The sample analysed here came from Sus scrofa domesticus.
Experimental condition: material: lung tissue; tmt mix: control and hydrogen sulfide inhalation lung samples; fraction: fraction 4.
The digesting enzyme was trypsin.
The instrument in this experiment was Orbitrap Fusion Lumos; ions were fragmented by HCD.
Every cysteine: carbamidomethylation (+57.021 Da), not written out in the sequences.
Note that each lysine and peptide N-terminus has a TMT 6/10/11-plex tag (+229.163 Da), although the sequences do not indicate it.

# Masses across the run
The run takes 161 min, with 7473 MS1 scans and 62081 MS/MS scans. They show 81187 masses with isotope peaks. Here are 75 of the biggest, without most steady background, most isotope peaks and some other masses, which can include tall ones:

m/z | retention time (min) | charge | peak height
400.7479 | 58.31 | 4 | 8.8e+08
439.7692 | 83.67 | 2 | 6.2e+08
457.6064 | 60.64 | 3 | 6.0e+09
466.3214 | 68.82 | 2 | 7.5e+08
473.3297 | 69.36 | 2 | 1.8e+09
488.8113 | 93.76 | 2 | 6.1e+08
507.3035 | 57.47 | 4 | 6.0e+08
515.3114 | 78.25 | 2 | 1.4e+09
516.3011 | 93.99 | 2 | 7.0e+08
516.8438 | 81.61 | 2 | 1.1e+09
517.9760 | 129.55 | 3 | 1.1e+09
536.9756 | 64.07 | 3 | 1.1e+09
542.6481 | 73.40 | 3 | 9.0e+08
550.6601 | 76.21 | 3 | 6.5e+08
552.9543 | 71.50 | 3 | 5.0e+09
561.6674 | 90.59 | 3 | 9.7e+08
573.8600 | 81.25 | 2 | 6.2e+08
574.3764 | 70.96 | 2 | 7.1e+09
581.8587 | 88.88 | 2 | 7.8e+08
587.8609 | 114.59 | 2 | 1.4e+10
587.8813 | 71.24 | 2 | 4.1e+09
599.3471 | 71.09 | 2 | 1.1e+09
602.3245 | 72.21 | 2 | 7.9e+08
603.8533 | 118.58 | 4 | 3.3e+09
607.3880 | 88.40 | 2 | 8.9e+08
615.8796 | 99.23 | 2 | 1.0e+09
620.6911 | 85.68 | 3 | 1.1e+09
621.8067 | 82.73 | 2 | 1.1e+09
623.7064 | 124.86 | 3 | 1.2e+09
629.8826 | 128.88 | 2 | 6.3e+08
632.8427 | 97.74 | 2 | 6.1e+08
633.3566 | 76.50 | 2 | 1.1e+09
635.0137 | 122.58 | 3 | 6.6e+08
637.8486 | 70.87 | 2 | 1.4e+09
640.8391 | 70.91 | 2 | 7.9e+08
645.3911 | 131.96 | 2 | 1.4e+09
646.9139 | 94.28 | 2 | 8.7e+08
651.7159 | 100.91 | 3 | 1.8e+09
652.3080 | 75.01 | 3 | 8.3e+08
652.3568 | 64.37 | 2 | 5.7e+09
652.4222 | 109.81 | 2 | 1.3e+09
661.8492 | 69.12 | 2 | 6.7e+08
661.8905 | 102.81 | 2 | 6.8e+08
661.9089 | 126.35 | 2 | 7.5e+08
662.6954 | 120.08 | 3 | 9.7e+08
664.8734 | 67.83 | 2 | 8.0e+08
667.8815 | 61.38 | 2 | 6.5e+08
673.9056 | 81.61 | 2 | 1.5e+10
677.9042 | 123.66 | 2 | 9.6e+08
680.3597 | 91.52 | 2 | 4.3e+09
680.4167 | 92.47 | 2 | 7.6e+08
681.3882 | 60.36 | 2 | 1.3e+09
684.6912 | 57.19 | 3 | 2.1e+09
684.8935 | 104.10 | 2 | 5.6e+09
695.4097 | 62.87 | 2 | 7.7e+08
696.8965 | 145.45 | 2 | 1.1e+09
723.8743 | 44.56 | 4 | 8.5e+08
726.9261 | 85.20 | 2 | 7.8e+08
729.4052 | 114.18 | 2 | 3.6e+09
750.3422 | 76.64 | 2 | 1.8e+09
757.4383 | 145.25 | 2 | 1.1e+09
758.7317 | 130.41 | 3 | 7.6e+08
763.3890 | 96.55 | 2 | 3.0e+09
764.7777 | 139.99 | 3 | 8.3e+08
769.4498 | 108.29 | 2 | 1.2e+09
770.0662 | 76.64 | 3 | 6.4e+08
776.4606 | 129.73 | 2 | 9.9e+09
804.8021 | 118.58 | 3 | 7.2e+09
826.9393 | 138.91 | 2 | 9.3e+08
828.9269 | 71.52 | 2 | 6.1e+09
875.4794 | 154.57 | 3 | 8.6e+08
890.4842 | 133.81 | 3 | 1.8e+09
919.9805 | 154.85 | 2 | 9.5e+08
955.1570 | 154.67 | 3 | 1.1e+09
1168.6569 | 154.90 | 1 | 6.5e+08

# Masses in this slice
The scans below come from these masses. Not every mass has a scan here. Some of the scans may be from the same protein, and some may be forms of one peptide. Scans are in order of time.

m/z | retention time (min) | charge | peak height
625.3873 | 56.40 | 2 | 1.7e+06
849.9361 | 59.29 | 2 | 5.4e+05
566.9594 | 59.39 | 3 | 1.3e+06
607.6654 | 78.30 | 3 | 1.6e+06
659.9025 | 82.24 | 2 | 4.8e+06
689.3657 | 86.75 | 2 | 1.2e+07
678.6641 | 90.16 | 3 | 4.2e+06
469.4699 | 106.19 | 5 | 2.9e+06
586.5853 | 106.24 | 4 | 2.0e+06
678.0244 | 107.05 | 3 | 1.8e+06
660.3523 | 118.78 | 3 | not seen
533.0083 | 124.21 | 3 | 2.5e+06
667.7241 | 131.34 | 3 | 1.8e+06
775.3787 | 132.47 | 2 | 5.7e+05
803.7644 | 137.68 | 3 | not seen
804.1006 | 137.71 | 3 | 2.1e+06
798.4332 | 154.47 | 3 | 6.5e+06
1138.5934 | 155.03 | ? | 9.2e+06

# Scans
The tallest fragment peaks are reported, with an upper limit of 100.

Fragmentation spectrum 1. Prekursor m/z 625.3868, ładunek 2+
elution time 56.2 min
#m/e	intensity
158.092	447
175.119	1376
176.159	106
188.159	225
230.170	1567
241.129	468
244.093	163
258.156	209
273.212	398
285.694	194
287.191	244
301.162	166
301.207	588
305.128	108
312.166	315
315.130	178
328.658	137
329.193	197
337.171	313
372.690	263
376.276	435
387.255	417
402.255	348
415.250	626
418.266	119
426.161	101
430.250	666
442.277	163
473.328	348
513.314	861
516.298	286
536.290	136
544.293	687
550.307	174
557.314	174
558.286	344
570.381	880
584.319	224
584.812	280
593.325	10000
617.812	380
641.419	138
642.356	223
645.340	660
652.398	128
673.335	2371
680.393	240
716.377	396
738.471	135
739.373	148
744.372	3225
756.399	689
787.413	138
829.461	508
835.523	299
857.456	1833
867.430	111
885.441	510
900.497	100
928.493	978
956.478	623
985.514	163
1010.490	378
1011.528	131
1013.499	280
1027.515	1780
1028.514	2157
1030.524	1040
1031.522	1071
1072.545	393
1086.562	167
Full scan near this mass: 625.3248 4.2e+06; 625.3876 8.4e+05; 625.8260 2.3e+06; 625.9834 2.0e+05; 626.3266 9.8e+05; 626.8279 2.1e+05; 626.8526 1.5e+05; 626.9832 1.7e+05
Rank 1: GQPPAPPK
Confidence: 90%
Source protein: G protein-coupled receptor kinase (GRK6, A0A287AM21)
Assigned peaks:
tag ion	230.170
b1	287.191
y1	376.276
a2	387.255
b2	415.250
y6²⁺	418.266
y2	473.328
y3	570.381
y4	641.419
a5	652.398
b5	680.393
y5	738.471
y6	835.523
Another precursor seems to contribute: AENEALAM[Oxidation]R, 2+, precursor 625.32. Ions: y1 175.119, b2 430.250, b3 544.293, b4 673.335, b5 744.372, b6 857.456, b7 928.493

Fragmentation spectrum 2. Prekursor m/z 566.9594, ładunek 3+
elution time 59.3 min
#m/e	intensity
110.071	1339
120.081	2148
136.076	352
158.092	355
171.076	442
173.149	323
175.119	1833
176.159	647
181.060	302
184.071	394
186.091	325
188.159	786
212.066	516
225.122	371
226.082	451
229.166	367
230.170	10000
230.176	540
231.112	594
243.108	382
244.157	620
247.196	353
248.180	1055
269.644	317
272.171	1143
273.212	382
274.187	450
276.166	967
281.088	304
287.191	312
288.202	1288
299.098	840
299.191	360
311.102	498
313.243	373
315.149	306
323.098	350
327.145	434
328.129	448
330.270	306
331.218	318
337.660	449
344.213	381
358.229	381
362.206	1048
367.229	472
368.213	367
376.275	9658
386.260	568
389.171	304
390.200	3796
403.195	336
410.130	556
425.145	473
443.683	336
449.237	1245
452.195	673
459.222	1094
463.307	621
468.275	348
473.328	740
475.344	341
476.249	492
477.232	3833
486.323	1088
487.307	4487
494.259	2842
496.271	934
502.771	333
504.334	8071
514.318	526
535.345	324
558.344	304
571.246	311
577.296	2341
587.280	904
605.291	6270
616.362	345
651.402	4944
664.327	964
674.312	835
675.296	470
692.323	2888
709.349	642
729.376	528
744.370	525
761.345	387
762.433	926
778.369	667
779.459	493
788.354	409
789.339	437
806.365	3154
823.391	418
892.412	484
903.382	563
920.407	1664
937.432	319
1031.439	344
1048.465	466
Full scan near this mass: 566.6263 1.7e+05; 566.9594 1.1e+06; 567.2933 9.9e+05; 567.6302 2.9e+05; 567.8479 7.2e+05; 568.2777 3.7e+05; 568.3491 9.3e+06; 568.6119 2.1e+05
Rank 1: CSQSNNQFQK
Confidence: 99%
Source protein: Active breakpoint cluster region-related protein (ABR, A0A8D1IEZ9)
Assigned peaks:
imm(F)	120.081
tag ion	230.170
int(NQ)	243.108
y2-NH3²⁺	244.157
a1	362.206
y1	376.275
b1	390.200
a2	449.237
b2-H2O	459.222
b2	477.232
y2-H2O	486.323
y2-NH3	487.307
y2	504.334
a3	577.296
b3-H2O	587.280
b3	605.291
y3	651.402
a4	664.327
b4-H2O	674.312
b4-NH3	675.296
b4	692.323
y4-NH3	762.433
a5	778.369
y4	779.459
b5-H2O	788.354
b5-NH3	789.339
b5	806.365
a6	892.412
b6-NH3	903.382
b6	920.407
b7-NH3	1031.439
b7	1048.465

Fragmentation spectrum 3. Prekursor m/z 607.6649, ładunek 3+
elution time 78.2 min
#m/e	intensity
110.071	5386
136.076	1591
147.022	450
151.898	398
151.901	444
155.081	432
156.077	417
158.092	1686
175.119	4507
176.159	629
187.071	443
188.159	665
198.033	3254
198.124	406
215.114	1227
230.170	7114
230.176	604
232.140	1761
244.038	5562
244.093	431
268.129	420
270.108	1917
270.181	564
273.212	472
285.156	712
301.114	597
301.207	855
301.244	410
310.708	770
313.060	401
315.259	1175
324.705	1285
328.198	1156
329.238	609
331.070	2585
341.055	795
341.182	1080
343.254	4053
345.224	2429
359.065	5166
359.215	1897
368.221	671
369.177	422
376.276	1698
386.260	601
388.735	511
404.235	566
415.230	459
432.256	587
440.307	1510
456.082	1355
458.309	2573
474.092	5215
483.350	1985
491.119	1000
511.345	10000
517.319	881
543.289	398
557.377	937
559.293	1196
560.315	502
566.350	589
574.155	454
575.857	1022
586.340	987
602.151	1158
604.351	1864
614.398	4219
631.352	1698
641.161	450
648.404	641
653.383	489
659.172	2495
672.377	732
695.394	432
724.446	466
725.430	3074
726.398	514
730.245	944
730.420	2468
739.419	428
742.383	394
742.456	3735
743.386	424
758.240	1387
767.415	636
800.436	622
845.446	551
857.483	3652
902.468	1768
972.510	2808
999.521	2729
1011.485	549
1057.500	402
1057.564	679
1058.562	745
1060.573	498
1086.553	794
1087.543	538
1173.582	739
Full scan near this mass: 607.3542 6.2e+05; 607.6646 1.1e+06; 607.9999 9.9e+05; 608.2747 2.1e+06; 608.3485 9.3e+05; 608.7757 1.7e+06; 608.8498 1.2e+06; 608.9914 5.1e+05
Rank 1: LPAHSSPGDVAQSGLR
Confidence: 98%
Source protein: Deoxyribonuclease-2-alpha (DNASE2, O62855)
Assigned peaks:
imm(H)	110.071
y1-NH3	158.092
y1	175.119
tag ion	230.170
int(PGD)	270.108
a1	315.259
b4²⁺	324.705
y3-NH3	328.198
b1	343.254
y3	345.224
b5-H2O²⁺	359.215
b5²⁺	368.221
int(PGDV)	369.177
y4-NH3	415.230
y4	432.256
b2	440.307
a3	483.350
b3	511.345
y5-NH3	543.289
y5	560.315
y6	631.352
b4	648.404
y7	730.420
y8	845.446
y9	902.468
y10	999.521
y11	1086.553
y12	1173.582

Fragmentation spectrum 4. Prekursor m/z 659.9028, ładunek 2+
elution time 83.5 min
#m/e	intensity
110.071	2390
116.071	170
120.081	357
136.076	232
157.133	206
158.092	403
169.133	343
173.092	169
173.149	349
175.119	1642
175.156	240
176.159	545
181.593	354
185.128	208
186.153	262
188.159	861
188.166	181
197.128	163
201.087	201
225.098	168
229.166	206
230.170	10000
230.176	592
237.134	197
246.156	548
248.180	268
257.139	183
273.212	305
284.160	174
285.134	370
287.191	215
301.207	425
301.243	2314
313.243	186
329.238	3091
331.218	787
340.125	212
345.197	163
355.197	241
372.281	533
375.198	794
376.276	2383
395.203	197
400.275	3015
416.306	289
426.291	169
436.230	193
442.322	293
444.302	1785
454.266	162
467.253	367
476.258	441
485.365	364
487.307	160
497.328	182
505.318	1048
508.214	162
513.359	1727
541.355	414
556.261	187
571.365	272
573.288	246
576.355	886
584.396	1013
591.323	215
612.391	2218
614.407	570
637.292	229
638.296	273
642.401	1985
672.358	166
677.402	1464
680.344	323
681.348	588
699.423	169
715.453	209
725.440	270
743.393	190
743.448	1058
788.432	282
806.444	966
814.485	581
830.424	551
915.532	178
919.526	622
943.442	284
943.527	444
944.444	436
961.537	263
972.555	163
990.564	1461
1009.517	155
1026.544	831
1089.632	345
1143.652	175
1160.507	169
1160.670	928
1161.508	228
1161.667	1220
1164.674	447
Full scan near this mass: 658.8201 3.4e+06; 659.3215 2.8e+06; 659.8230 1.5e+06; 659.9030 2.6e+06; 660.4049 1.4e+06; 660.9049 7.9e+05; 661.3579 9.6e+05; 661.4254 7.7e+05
Rank 1: VALETAEK
Confidence: 99%
Source protein: Active breakpoint cluster region-related protein (ABR, A0A8D1IEZ9)
Assigned peaks:
tag ion	230.170
a1	301.243
b1	329.238
a2	372.281
y1	376.276
b2	400.275
a3	485.365
y2-H2O	487.307
y2	505.318
b3	513.359
y3	576.355
a4	614.407
b4	642.401
y4	677.402
a5	715.453
b5-H2O	725.440
b5	743.448
y5-H2O	788.432
y5	806.444
b6	814.485
a7	915.532
y6	919.526
b7	943.527
y7-H2O	972.555
y7	990.564

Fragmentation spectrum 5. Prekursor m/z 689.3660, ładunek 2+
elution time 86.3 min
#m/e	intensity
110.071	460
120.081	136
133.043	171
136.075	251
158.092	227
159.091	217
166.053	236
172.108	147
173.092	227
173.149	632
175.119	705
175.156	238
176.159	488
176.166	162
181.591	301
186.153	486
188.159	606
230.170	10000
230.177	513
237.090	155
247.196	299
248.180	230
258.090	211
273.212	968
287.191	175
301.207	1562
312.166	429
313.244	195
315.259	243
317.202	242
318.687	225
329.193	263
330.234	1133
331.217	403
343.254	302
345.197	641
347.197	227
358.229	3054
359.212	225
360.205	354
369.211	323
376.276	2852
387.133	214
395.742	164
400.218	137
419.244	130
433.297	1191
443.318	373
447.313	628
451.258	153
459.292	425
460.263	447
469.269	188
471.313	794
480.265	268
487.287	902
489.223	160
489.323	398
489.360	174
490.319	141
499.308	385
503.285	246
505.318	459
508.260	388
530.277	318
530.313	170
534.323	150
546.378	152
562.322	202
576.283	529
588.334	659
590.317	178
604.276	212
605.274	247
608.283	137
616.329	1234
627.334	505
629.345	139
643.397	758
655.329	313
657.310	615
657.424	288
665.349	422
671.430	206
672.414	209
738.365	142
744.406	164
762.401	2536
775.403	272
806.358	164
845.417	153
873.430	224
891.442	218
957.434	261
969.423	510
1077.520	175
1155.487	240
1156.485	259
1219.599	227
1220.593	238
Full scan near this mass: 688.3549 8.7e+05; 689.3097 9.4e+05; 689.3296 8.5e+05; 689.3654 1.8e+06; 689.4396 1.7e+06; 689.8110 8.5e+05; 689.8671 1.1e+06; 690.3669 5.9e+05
Rank 1: AWEPCEK
Confidence: 99%
Source protein: Deoxyribonuclease-2-alpha (DNASE2, O62855)
Assigned peaks:
imm(C(cam))	133.043
imm(W)	159.091
tag ion	230.170
a1	273.212
b1	301.207
y1	376.276
int(EPC)	387.133
a2	459.292
b2	487.287
y2	505.318
a3	588.334
b3	616.329
y3	665.349
y4	762.401
y5-H2O	873.430
y5	891.442
y6	1077.520

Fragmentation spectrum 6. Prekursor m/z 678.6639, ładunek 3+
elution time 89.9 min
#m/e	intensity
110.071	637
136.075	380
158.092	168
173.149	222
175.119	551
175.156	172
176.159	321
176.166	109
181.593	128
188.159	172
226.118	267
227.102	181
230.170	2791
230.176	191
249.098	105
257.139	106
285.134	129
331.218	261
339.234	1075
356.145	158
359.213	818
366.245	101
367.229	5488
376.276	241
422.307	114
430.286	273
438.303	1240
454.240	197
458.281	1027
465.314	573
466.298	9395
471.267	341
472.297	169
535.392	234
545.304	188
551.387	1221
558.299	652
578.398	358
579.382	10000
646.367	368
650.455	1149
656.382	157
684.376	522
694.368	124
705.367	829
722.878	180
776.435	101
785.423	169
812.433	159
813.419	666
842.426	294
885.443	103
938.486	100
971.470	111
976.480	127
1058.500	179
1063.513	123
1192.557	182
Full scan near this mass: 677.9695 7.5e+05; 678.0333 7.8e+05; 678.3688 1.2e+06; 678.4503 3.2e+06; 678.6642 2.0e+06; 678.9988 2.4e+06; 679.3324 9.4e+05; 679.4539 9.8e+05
Rank 1: EVPEEYSEHFSPQAR
Confidence: 99%
Source protein: G protein-coupled receptor kinase (GRK6, A0A287AM21)
Assigned peaks:
imm(H)	110.071
imm(Y)	136.075
y1-NH3	158.092
y1	175.119
tag ion	230.170
a1	331.218
b1	359.213
a2	430.286
y4-NH3	454.240
b2	458.281
y4	471.267
y5	558.299
a4	656.382
b4	684.376
y6	705.367
a5	785.423
b5	813.419
y7	842.426
y8	971.470
b6	976.480
y9	1058.500
b7	1063.513
b8	1192.557

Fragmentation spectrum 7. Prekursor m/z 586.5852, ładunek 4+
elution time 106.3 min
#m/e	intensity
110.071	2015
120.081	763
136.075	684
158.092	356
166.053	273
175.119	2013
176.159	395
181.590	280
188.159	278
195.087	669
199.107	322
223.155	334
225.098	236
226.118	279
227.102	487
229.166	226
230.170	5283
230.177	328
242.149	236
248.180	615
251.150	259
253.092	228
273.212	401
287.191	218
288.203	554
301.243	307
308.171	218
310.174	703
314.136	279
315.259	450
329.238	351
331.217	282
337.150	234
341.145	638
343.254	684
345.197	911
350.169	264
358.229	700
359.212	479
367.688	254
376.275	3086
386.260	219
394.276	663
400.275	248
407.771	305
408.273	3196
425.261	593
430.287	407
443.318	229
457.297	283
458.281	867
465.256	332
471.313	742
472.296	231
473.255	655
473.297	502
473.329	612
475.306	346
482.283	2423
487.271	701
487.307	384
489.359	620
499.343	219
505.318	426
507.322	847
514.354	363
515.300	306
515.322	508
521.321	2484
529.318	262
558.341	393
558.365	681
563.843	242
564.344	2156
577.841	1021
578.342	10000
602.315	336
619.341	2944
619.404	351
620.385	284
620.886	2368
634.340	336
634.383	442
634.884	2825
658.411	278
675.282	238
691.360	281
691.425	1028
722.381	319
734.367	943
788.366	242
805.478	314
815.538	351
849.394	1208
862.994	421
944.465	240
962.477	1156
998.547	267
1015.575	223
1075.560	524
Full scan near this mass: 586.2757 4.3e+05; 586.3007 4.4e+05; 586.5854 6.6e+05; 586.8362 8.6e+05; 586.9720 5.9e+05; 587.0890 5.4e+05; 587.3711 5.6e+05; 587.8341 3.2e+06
Rank 1: DLKPENILLDDHGHIR
Confidence: 99%
Source protein: G protein-coupled receptor kinase (GRK6, A0A287AM21)
Assigned peaks:
imm(H)	110.071
y1-NH3	158.092
y1	175.119
int(HG)	195.087
int(PE-CO)	199.107
int(HI-CO)	223.155
int(DH-CO)	225.098
int(PE)	227.102
tag ion	230.170
int(HI)	251.150
int(DH)	253.092
y2	288.203
int(GHI)	308.171
y5²⁺	310.174
int(PEN)	341.145
b1	345.197
y6²⁺	367.688
b3²⁺	408.273
y3	425.261
a2	430.287
b2	458.281
y4-NH3	465.256
y4	482.283
b5²⁺	521.321
b6²⁺	578.342
y5-NH3	602.315
y5	619.341
b7²⁺	634.884
b8²⁺	691.425
y6	734.367
b10²⁺	805.478
b3	815.538
y7	849.394
b11²⁺	862.994
y8-H2O	944.465
y8	962.477
y9	1075.560

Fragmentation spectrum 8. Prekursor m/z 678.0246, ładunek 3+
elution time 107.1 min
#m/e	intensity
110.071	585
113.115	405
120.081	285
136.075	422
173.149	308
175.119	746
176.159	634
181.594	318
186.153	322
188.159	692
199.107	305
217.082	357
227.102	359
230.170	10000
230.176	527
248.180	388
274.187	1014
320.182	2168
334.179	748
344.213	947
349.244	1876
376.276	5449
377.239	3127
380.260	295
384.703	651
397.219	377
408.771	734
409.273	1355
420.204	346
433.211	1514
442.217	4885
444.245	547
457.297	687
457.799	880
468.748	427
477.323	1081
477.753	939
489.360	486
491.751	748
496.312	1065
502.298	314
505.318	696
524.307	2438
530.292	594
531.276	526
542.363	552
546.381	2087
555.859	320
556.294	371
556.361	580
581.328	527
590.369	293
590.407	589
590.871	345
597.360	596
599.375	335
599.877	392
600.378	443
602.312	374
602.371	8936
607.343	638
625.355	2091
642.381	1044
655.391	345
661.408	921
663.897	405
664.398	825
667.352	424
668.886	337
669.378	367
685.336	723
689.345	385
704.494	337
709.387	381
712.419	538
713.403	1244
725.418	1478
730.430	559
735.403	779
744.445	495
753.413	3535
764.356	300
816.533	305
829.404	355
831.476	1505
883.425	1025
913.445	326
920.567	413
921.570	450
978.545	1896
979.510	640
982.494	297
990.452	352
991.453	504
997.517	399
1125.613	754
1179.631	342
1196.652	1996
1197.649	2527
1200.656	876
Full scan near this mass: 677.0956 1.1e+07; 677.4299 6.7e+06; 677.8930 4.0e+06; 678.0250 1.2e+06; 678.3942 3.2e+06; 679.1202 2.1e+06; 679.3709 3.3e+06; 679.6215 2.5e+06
Rank 1: NWHTDVIEM[Oxidation]N[Deamidated]GIK
Confidence: 90%
Source protein: Active breakpoint cluster region-related protein (ABR, A0A8D1IEZ9)
Assigned peaks:
imm(H)	110.071
tag ion	230.170
b3²⁺	334.179
b1	344.213
y1	376.276
b4²⁺	384.703
b5-H2O²⁺	433.211
b5²⁺	442.217
y2	489.360
b6²⁺	491.751
a2	502.298
b2	530.292
y3	546.381
y4	661.408
b3	667.352
y5-CH4SO	744.445
b5	883.425
b6	982.494

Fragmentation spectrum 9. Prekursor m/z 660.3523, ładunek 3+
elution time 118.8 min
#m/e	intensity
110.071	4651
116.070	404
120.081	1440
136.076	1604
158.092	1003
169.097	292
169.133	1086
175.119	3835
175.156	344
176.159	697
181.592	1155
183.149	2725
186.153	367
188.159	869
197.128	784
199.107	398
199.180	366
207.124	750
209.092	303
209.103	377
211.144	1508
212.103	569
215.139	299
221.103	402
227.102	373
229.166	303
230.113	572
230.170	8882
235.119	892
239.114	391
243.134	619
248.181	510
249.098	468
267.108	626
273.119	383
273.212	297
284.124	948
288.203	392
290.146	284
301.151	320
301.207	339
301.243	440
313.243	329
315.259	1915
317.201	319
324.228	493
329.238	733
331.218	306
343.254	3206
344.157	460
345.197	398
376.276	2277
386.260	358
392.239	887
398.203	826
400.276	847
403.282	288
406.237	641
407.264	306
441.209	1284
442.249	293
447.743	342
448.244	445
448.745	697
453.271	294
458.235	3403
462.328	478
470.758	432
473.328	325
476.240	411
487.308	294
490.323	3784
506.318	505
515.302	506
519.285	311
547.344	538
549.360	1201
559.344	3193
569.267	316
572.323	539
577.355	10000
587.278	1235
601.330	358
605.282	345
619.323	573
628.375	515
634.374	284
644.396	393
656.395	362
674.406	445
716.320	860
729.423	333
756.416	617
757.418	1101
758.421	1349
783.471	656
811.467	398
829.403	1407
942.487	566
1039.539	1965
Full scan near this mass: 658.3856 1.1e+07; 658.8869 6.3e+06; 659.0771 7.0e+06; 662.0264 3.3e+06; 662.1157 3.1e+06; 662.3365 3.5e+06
Rank 1: IFSPHEPILEEPADR
Confidence: 50%
Alternative assignments: IFSPHEPLLEEPADR (50%)
Source protein: Adenosine deaminase RNA specific B1 (A0A8D0VM14)
Assigned peaks, taking the likeliest candidate:
imm(H)	110.071
imm(F)	120.081
y1-NH3	158.092
int(PA)	169.097
y1	175.119
int(PI-CO)	183.149
int(EP-CO)	199.107
int(PH-CO)	207.124
int(EP-H2O)	209.092
int(PI)	211.144
int(LE-CO)	215.139
int(EP)	227.102
tag ion	230.170
int(PH)	235.119
int(HE-CO)	239.114
int(LE)	243.134
int(HE-H2O)	249.098
int(HE)	267.108
y2-NH3	273.119
int(PAD)	284.124
y2	290.146
a1	315.259
int(PIL)	324.228
b1	343.254
y3-NH3	344.157
b5²⁺	406.237
y4-NH3	441.209
int(EPIL)	453.271
y4	458.235
a2	462.328
b6²⁺	470.758
b2	490.323
b7²⁺	519.285
a3	549.360
b3-H2O	559.344
y5-H2O	569.267
b3	577.355
y5	587.278
b4-H2O	656.395
b4	674.406
y6	716.320
a5	783.471
b5	811.467
y7	829.403
y8	942.487
y9	1039.539

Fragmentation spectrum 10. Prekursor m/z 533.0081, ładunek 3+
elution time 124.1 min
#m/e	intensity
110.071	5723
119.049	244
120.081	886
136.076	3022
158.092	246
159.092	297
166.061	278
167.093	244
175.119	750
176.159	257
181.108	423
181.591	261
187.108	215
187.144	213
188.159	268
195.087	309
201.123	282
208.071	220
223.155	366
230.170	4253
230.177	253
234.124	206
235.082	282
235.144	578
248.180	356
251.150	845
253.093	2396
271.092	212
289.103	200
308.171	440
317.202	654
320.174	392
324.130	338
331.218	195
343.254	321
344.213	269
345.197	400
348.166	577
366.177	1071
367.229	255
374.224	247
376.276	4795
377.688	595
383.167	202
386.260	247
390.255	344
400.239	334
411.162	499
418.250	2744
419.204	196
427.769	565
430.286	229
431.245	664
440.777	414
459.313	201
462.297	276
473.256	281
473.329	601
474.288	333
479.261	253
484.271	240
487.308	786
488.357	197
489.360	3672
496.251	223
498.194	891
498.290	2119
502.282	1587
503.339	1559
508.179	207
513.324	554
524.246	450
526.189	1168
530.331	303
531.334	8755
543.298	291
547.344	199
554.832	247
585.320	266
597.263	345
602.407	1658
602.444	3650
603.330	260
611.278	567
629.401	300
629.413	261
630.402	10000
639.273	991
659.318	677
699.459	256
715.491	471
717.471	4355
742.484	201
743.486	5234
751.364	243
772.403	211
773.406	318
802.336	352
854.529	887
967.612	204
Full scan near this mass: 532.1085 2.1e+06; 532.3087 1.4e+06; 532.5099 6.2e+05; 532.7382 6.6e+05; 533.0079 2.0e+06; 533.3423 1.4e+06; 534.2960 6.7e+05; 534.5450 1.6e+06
Rank 1: STLVLHDLLK
Confidence: 99%
Source protein: Active breakpoint cluster region-related protein (ABR, A0A8D1IEZ9)
Assigned peaks:
imm(H)	110.071
int(LH-CO)	223.155
tag ion	230.170
int(LH)	251.150
int(HD)	253.093
b1	317.202
int(LHD)	366.177
y1	376.276
a2	390.255
b2-H2O	400.239
b2	418.250
y5²⁺	427.769
b6²⁺	440.777
int(LHDL)	479.261
y2	489.360
b7²⁺	498.290
a3	503.339
b3-H2O	513.324
b3	531.334
b8²⁺	554.832
a4	602.407
y3	602.444
b4	630.402
y4-H2O	699.459
a5	715.491
y4	717.471
b5	743.486
y5	854.529
y6	967.612

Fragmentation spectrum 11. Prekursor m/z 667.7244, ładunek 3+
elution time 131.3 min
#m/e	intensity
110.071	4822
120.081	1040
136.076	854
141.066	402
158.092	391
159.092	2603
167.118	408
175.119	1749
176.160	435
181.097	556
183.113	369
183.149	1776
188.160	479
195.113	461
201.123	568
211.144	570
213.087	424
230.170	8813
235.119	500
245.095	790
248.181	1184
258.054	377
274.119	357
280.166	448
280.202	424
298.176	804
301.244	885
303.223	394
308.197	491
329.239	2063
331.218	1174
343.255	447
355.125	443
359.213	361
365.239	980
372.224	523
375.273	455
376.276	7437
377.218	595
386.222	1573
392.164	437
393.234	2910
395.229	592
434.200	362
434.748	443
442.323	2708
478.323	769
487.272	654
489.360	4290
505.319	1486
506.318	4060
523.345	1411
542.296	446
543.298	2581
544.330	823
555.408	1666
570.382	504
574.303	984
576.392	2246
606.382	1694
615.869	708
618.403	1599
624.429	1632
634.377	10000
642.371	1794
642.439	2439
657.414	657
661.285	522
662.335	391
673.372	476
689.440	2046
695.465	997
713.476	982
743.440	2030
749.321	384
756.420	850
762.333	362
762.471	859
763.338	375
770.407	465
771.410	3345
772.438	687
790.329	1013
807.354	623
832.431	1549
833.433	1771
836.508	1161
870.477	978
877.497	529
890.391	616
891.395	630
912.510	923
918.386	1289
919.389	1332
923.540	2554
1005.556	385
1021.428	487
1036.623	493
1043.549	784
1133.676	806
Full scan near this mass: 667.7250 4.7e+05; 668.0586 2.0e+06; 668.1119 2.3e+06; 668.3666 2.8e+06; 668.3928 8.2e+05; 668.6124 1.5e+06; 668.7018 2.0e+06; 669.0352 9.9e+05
Rank 1: YLQHPPISFAELK
Confidence: 99%
Source protein: Active breakpoint cluster region-related protein (ABR, A0A8D1IEZ9)
Assigned peaks:
imm(H)	110.071
imm(F)	120.081
imm(Y)	136.076
tag ion	230.170
int(PIS-H2O)	280.166
int(PIS)	298.176
int(PPI)	308.197
a1	365.239
y1	376.276
b4-H2O²⁺	377.218
b4²⁺	386.222
b1	393.234
int(PPIS)	395.229
b5²⁺	434.748
a2	478.323
y2	489.360
b2	506.318
int(PPISF)	542.296
a3	606.382
y9²⁺	615.869
y3	618.403
b3	634.377
y4	689.440
y5	836.508
y6	923.540
y7	1036.623
y8	1133.676

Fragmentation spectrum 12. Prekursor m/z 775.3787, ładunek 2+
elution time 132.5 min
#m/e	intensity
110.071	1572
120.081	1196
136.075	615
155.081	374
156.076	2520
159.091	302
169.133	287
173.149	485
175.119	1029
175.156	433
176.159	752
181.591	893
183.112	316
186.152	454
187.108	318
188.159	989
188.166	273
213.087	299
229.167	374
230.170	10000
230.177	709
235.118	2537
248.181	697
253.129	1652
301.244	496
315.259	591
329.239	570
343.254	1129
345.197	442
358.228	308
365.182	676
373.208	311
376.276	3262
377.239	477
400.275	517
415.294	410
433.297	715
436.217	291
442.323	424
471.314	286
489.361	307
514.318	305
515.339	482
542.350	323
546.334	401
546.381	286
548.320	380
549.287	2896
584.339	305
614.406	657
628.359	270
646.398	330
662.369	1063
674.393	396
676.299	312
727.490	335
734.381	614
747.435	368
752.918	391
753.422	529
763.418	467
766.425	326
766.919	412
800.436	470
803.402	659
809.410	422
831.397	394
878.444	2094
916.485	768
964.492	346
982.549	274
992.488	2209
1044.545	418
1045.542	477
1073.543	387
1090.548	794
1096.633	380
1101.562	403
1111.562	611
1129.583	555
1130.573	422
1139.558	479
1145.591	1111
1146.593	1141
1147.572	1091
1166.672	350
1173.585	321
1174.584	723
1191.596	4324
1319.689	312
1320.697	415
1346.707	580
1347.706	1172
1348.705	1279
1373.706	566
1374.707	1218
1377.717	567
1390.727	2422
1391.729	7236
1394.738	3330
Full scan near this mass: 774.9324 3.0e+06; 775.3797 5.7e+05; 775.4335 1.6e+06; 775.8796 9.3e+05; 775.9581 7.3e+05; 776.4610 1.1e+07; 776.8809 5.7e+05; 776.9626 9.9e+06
Rank 1: FGDLTDNFASPH
Confidence: 99%
Source protein: Adenosine deaminase RNA specific B1 (A0A8D0VM14)
Assigned peaks:
imm(H)	110.071
imm(F)	120.081
y1	156.076
tag ion	230.170
y2-H2O	235.118
y2	253.129
b1	377.239
b3	549.287
b4	662.369
b5	763.418
b6	878.444
a7	964.492
b7	992.488
a8	1111.562
b8	1139.558

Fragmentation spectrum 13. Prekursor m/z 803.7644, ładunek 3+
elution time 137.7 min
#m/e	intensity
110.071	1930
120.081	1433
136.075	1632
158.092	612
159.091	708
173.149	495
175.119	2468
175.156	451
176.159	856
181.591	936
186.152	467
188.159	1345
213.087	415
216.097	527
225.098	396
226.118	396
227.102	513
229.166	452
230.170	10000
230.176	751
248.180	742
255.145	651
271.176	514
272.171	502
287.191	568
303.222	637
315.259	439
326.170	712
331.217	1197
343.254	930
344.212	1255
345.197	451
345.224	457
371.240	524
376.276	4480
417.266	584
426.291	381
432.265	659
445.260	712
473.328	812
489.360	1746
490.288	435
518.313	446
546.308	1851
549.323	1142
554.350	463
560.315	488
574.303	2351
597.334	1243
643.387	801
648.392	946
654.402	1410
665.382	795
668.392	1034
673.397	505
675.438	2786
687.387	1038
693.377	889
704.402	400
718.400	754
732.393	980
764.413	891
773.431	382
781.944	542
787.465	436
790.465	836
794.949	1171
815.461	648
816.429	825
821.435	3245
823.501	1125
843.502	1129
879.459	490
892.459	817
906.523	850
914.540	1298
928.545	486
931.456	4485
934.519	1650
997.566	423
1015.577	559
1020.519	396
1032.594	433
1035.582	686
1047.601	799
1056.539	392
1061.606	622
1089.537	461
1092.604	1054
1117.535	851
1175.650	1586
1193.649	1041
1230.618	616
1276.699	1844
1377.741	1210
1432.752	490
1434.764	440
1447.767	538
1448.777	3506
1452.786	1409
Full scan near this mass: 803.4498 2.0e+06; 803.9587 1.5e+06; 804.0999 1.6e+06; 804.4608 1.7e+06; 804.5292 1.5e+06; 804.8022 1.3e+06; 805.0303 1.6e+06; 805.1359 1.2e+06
Rank 1: LM[Oxidation]QNFLSHTGPDLIPEVPR
Confidence: 99%
Source protein: G protein-coupled receptor kinase (GRK6, A0A287AM21)
Assigned peaks:
imm(H)	110.071
imm(F)	120.081
y1-NH3	158.092
y1	175.119
tag ion	230.170
y2-NH3	255.145
y2	272.171
a1	315.259
b1	343.254
y3	371.240
b2-CH4SO	426.291
b2	490.288
b3-CH4SO	554.350
y5	597.334
b4-CH4SO	668.392
b4	732.393
b5-CH4SO	815.461
y7	823.501
b5	879.459
b6-CH4SO	928.545
b7-CH4SO	1015.577
y9	1035.582
y10	1092.604
y11-H2O	1175.650
y11	1193.649
Another precursor seems to contribute: TTNFAGILSQGLR, 2+, precursor 803.96. Ions: y3 345.224, b2 432.265, b3 546.308, y5 560.315, y6 673.397, b4 693.377, b5 764.413, b6 821.435, y8 843.502, y9 914.540, b7 934.519, b8 1047.601, y10 1061.606, y12 1276.699

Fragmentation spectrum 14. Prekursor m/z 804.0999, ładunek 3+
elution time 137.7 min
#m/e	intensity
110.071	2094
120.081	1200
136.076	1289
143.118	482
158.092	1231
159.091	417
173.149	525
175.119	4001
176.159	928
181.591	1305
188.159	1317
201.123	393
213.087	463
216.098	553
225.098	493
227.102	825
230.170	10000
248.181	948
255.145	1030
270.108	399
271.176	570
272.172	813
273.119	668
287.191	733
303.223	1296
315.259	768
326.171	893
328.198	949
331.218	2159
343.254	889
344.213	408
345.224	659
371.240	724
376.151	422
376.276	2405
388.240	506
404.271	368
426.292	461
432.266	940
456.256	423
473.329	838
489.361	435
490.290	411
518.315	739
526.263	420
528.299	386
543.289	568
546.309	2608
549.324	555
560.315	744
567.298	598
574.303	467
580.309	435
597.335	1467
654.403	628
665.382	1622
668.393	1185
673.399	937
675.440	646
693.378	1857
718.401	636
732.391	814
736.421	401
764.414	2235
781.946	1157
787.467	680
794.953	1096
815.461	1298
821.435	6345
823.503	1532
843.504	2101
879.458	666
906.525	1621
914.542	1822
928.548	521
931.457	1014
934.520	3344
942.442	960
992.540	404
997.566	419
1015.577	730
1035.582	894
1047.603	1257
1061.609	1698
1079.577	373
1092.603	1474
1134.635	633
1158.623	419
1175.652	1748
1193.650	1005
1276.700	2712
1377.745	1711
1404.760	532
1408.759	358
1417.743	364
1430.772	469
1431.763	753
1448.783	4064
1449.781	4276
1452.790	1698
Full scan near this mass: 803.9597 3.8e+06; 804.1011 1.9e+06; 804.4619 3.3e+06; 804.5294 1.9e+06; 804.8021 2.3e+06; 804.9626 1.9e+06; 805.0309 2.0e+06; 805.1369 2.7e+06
Rank 1: LM[Oxidation]QNFLSHTGPDLIPEVPR at M+1
Confidence: 99%
Source protein: G protein-coupled receptor kinase (GRK6, A0A287AM21)
Assigned peaks:
imm(H)	110.071
imm(F)	120.081
y1-NH3	158.092
y1	175.119
tag ion	230.170
y2-NH3	255.145
int(GPD)	270.108
y2	272.172
a1	315.259
int(PDL)	326.171
b1	343.254
y3	371.240
b2-CH4SO	426.292
b2	490.290
y5-NH3	580.309
y5	597.335
b4-CH4SO	668.393
b4	732.391
b5-CH4SO	815.461
y7	823.503
b5	879.458
b6-CH4SO	928.548
b6	992.540
b7-CH4SO	1015.577
y9	1035.582
b7	1079.577
y10	1092.603
y11	1193.650
y13	1417.743

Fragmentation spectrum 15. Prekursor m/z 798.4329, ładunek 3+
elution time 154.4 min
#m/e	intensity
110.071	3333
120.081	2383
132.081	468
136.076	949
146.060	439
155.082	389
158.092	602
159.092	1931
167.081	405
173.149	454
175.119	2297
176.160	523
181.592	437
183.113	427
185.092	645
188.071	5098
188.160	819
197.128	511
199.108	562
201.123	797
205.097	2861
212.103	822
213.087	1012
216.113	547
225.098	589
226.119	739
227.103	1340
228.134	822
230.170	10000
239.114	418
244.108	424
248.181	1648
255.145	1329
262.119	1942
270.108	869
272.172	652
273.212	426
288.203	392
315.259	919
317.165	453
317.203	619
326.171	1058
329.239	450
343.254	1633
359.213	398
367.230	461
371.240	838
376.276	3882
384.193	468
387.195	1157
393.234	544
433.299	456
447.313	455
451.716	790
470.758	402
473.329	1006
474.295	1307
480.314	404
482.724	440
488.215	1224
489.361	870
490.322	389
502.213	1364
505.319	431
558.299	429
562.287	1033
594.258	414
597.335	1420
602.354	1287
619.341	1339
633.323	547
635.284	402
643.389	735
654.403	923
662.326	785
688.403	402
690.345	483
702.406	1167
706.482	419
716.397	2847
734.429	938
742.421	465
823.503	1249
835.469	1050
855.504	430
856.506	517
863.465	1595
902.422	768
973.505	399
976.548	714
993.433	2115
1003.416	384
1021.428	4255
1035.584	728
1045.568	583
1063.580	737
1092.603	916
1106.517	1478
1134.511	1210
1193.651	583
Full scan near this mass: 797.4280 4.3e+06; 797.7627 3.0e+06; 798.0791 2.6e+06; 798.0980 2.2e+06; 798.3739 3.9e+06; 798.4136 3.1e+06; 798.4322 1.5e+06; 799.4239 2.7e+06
Relative to scan 13, the neutral mass is about 15.99 Da lighter. Shared peaks include scan 13's y1, y2, y3, y5, y7, y9, y10 and y11. Shifted by that mass: scan 13's b2 to 474.295, b4 to 716.397, b5 to 863.465.
Rank 1: LMQNFLSHTGPDLIPEVPR
Confidence: 99%
Source protein: G protein-coupled receptor kinase (GRK6, A0A287AM21)
Assigned peaks:
imm(H)	110.071
imm(F)	120.081
y1-NH3	158.092
y1	175.119
tag ion	230.170
y2-NH3	255.145
int(GPD)	270.108
y2	272.172
a1	315.259
int(PDL)	326.171
b1	343.254
y3	371.240
b2	474.295
y5	597.335
b3	602.354
a4	688.403
b4	716.397
y7	823.503
a5	835.469
b5	863.465
b6	976.548
y9	1035.584
b7-H2O	1045.568
b7	1063.580
y10	1092.603
y11	1193.651
Another precursor seems to contribute: GFGGAM[Oxidation]TDAAALNILALSPQAR, 3+, precursor 797.43. Ions: y5 558.299, b5 619.341, y7 742.421, y8 855.504

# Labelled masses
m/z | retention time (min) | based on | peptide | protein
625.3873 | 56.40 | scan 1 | GQPPAPPK | GRK6
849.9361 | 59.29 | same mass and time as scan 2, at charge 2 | CSQSNNQFQK | ABR
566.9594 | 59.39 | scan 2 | CSQSNNQFQK | ABR
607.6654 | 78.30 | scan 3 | LPAHSSPGDVAQSGLR | DNASE2
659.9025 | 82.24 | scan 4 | VALETAEK | ABR
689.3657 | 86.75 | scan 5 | AWEPCEK | DNASE2
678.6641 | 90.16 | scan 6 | EVPEEYSEHFSPQAR | GRK6
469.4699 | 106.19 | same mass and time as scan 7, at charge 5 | DLKPENILLDDHGHIR | GRK6
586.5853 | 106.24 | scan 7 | DLKPENILLDDHGHIR | GRK6
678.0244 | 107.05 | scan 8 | NWHTDVIEM[Oxidation]N[Deamidated]GIK | ABR
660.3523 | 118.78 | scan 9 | IFSPHEPILEEPADR (I or L uncertain) | Adenosine deaminase RNA specific B1 (A0A8D0VM14)
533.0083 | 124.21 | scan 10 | STLVLHDLLK | ABR
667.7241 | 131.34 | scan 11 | YLQHPPISFAELK | ABR
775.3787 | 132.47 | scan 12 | FGDLTDNFASPH | Adenosine deaminase RNA specific B1 (A0A8D0VM14)
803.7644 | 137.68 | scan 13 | LM[Oxidation]QNFLSHTGPDLIPEVPR | GRK6
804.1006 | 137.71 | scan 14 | LM[Oxidation]QNFLSHTGPDLIPEVPR at M+1 | GRK6
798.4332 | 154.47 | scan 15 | LMQNFLSHTGPDLIPEVPR | GRK6
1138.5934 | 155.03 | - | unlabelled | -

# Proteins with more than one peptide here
- Scans 1, 6, 7, 13, 14 and 15: 4 peptides of G protein-coupled receptor kinase (GRK6, A0A287AM21). These scans cover residues 105-123, 311-326, 403-417 and 541-548 of its 589 residues.
- Scans 2, 4, 8, 10 and 11: 5 peptides of Active breakpoint cluster region-related protein (ABR, A0A8D1IEZ9). These scans cover residues 520-537, 573-582, 934-946 and 1164-1176 of its 1186 residues.
- Scans 3 and 5: 2 peptides of Deoxyribonuclease-2-alpha (DNASE2, O62855). These scans cover residues 38-53 and 345-351 of its 364 residues.
- Scans 9 and 12: 2 peptides of Adenosine deaminase RNA specific B1 (A0A8D0VM14). These scans cover residues 415-426 and 536-550 of its 781 residues.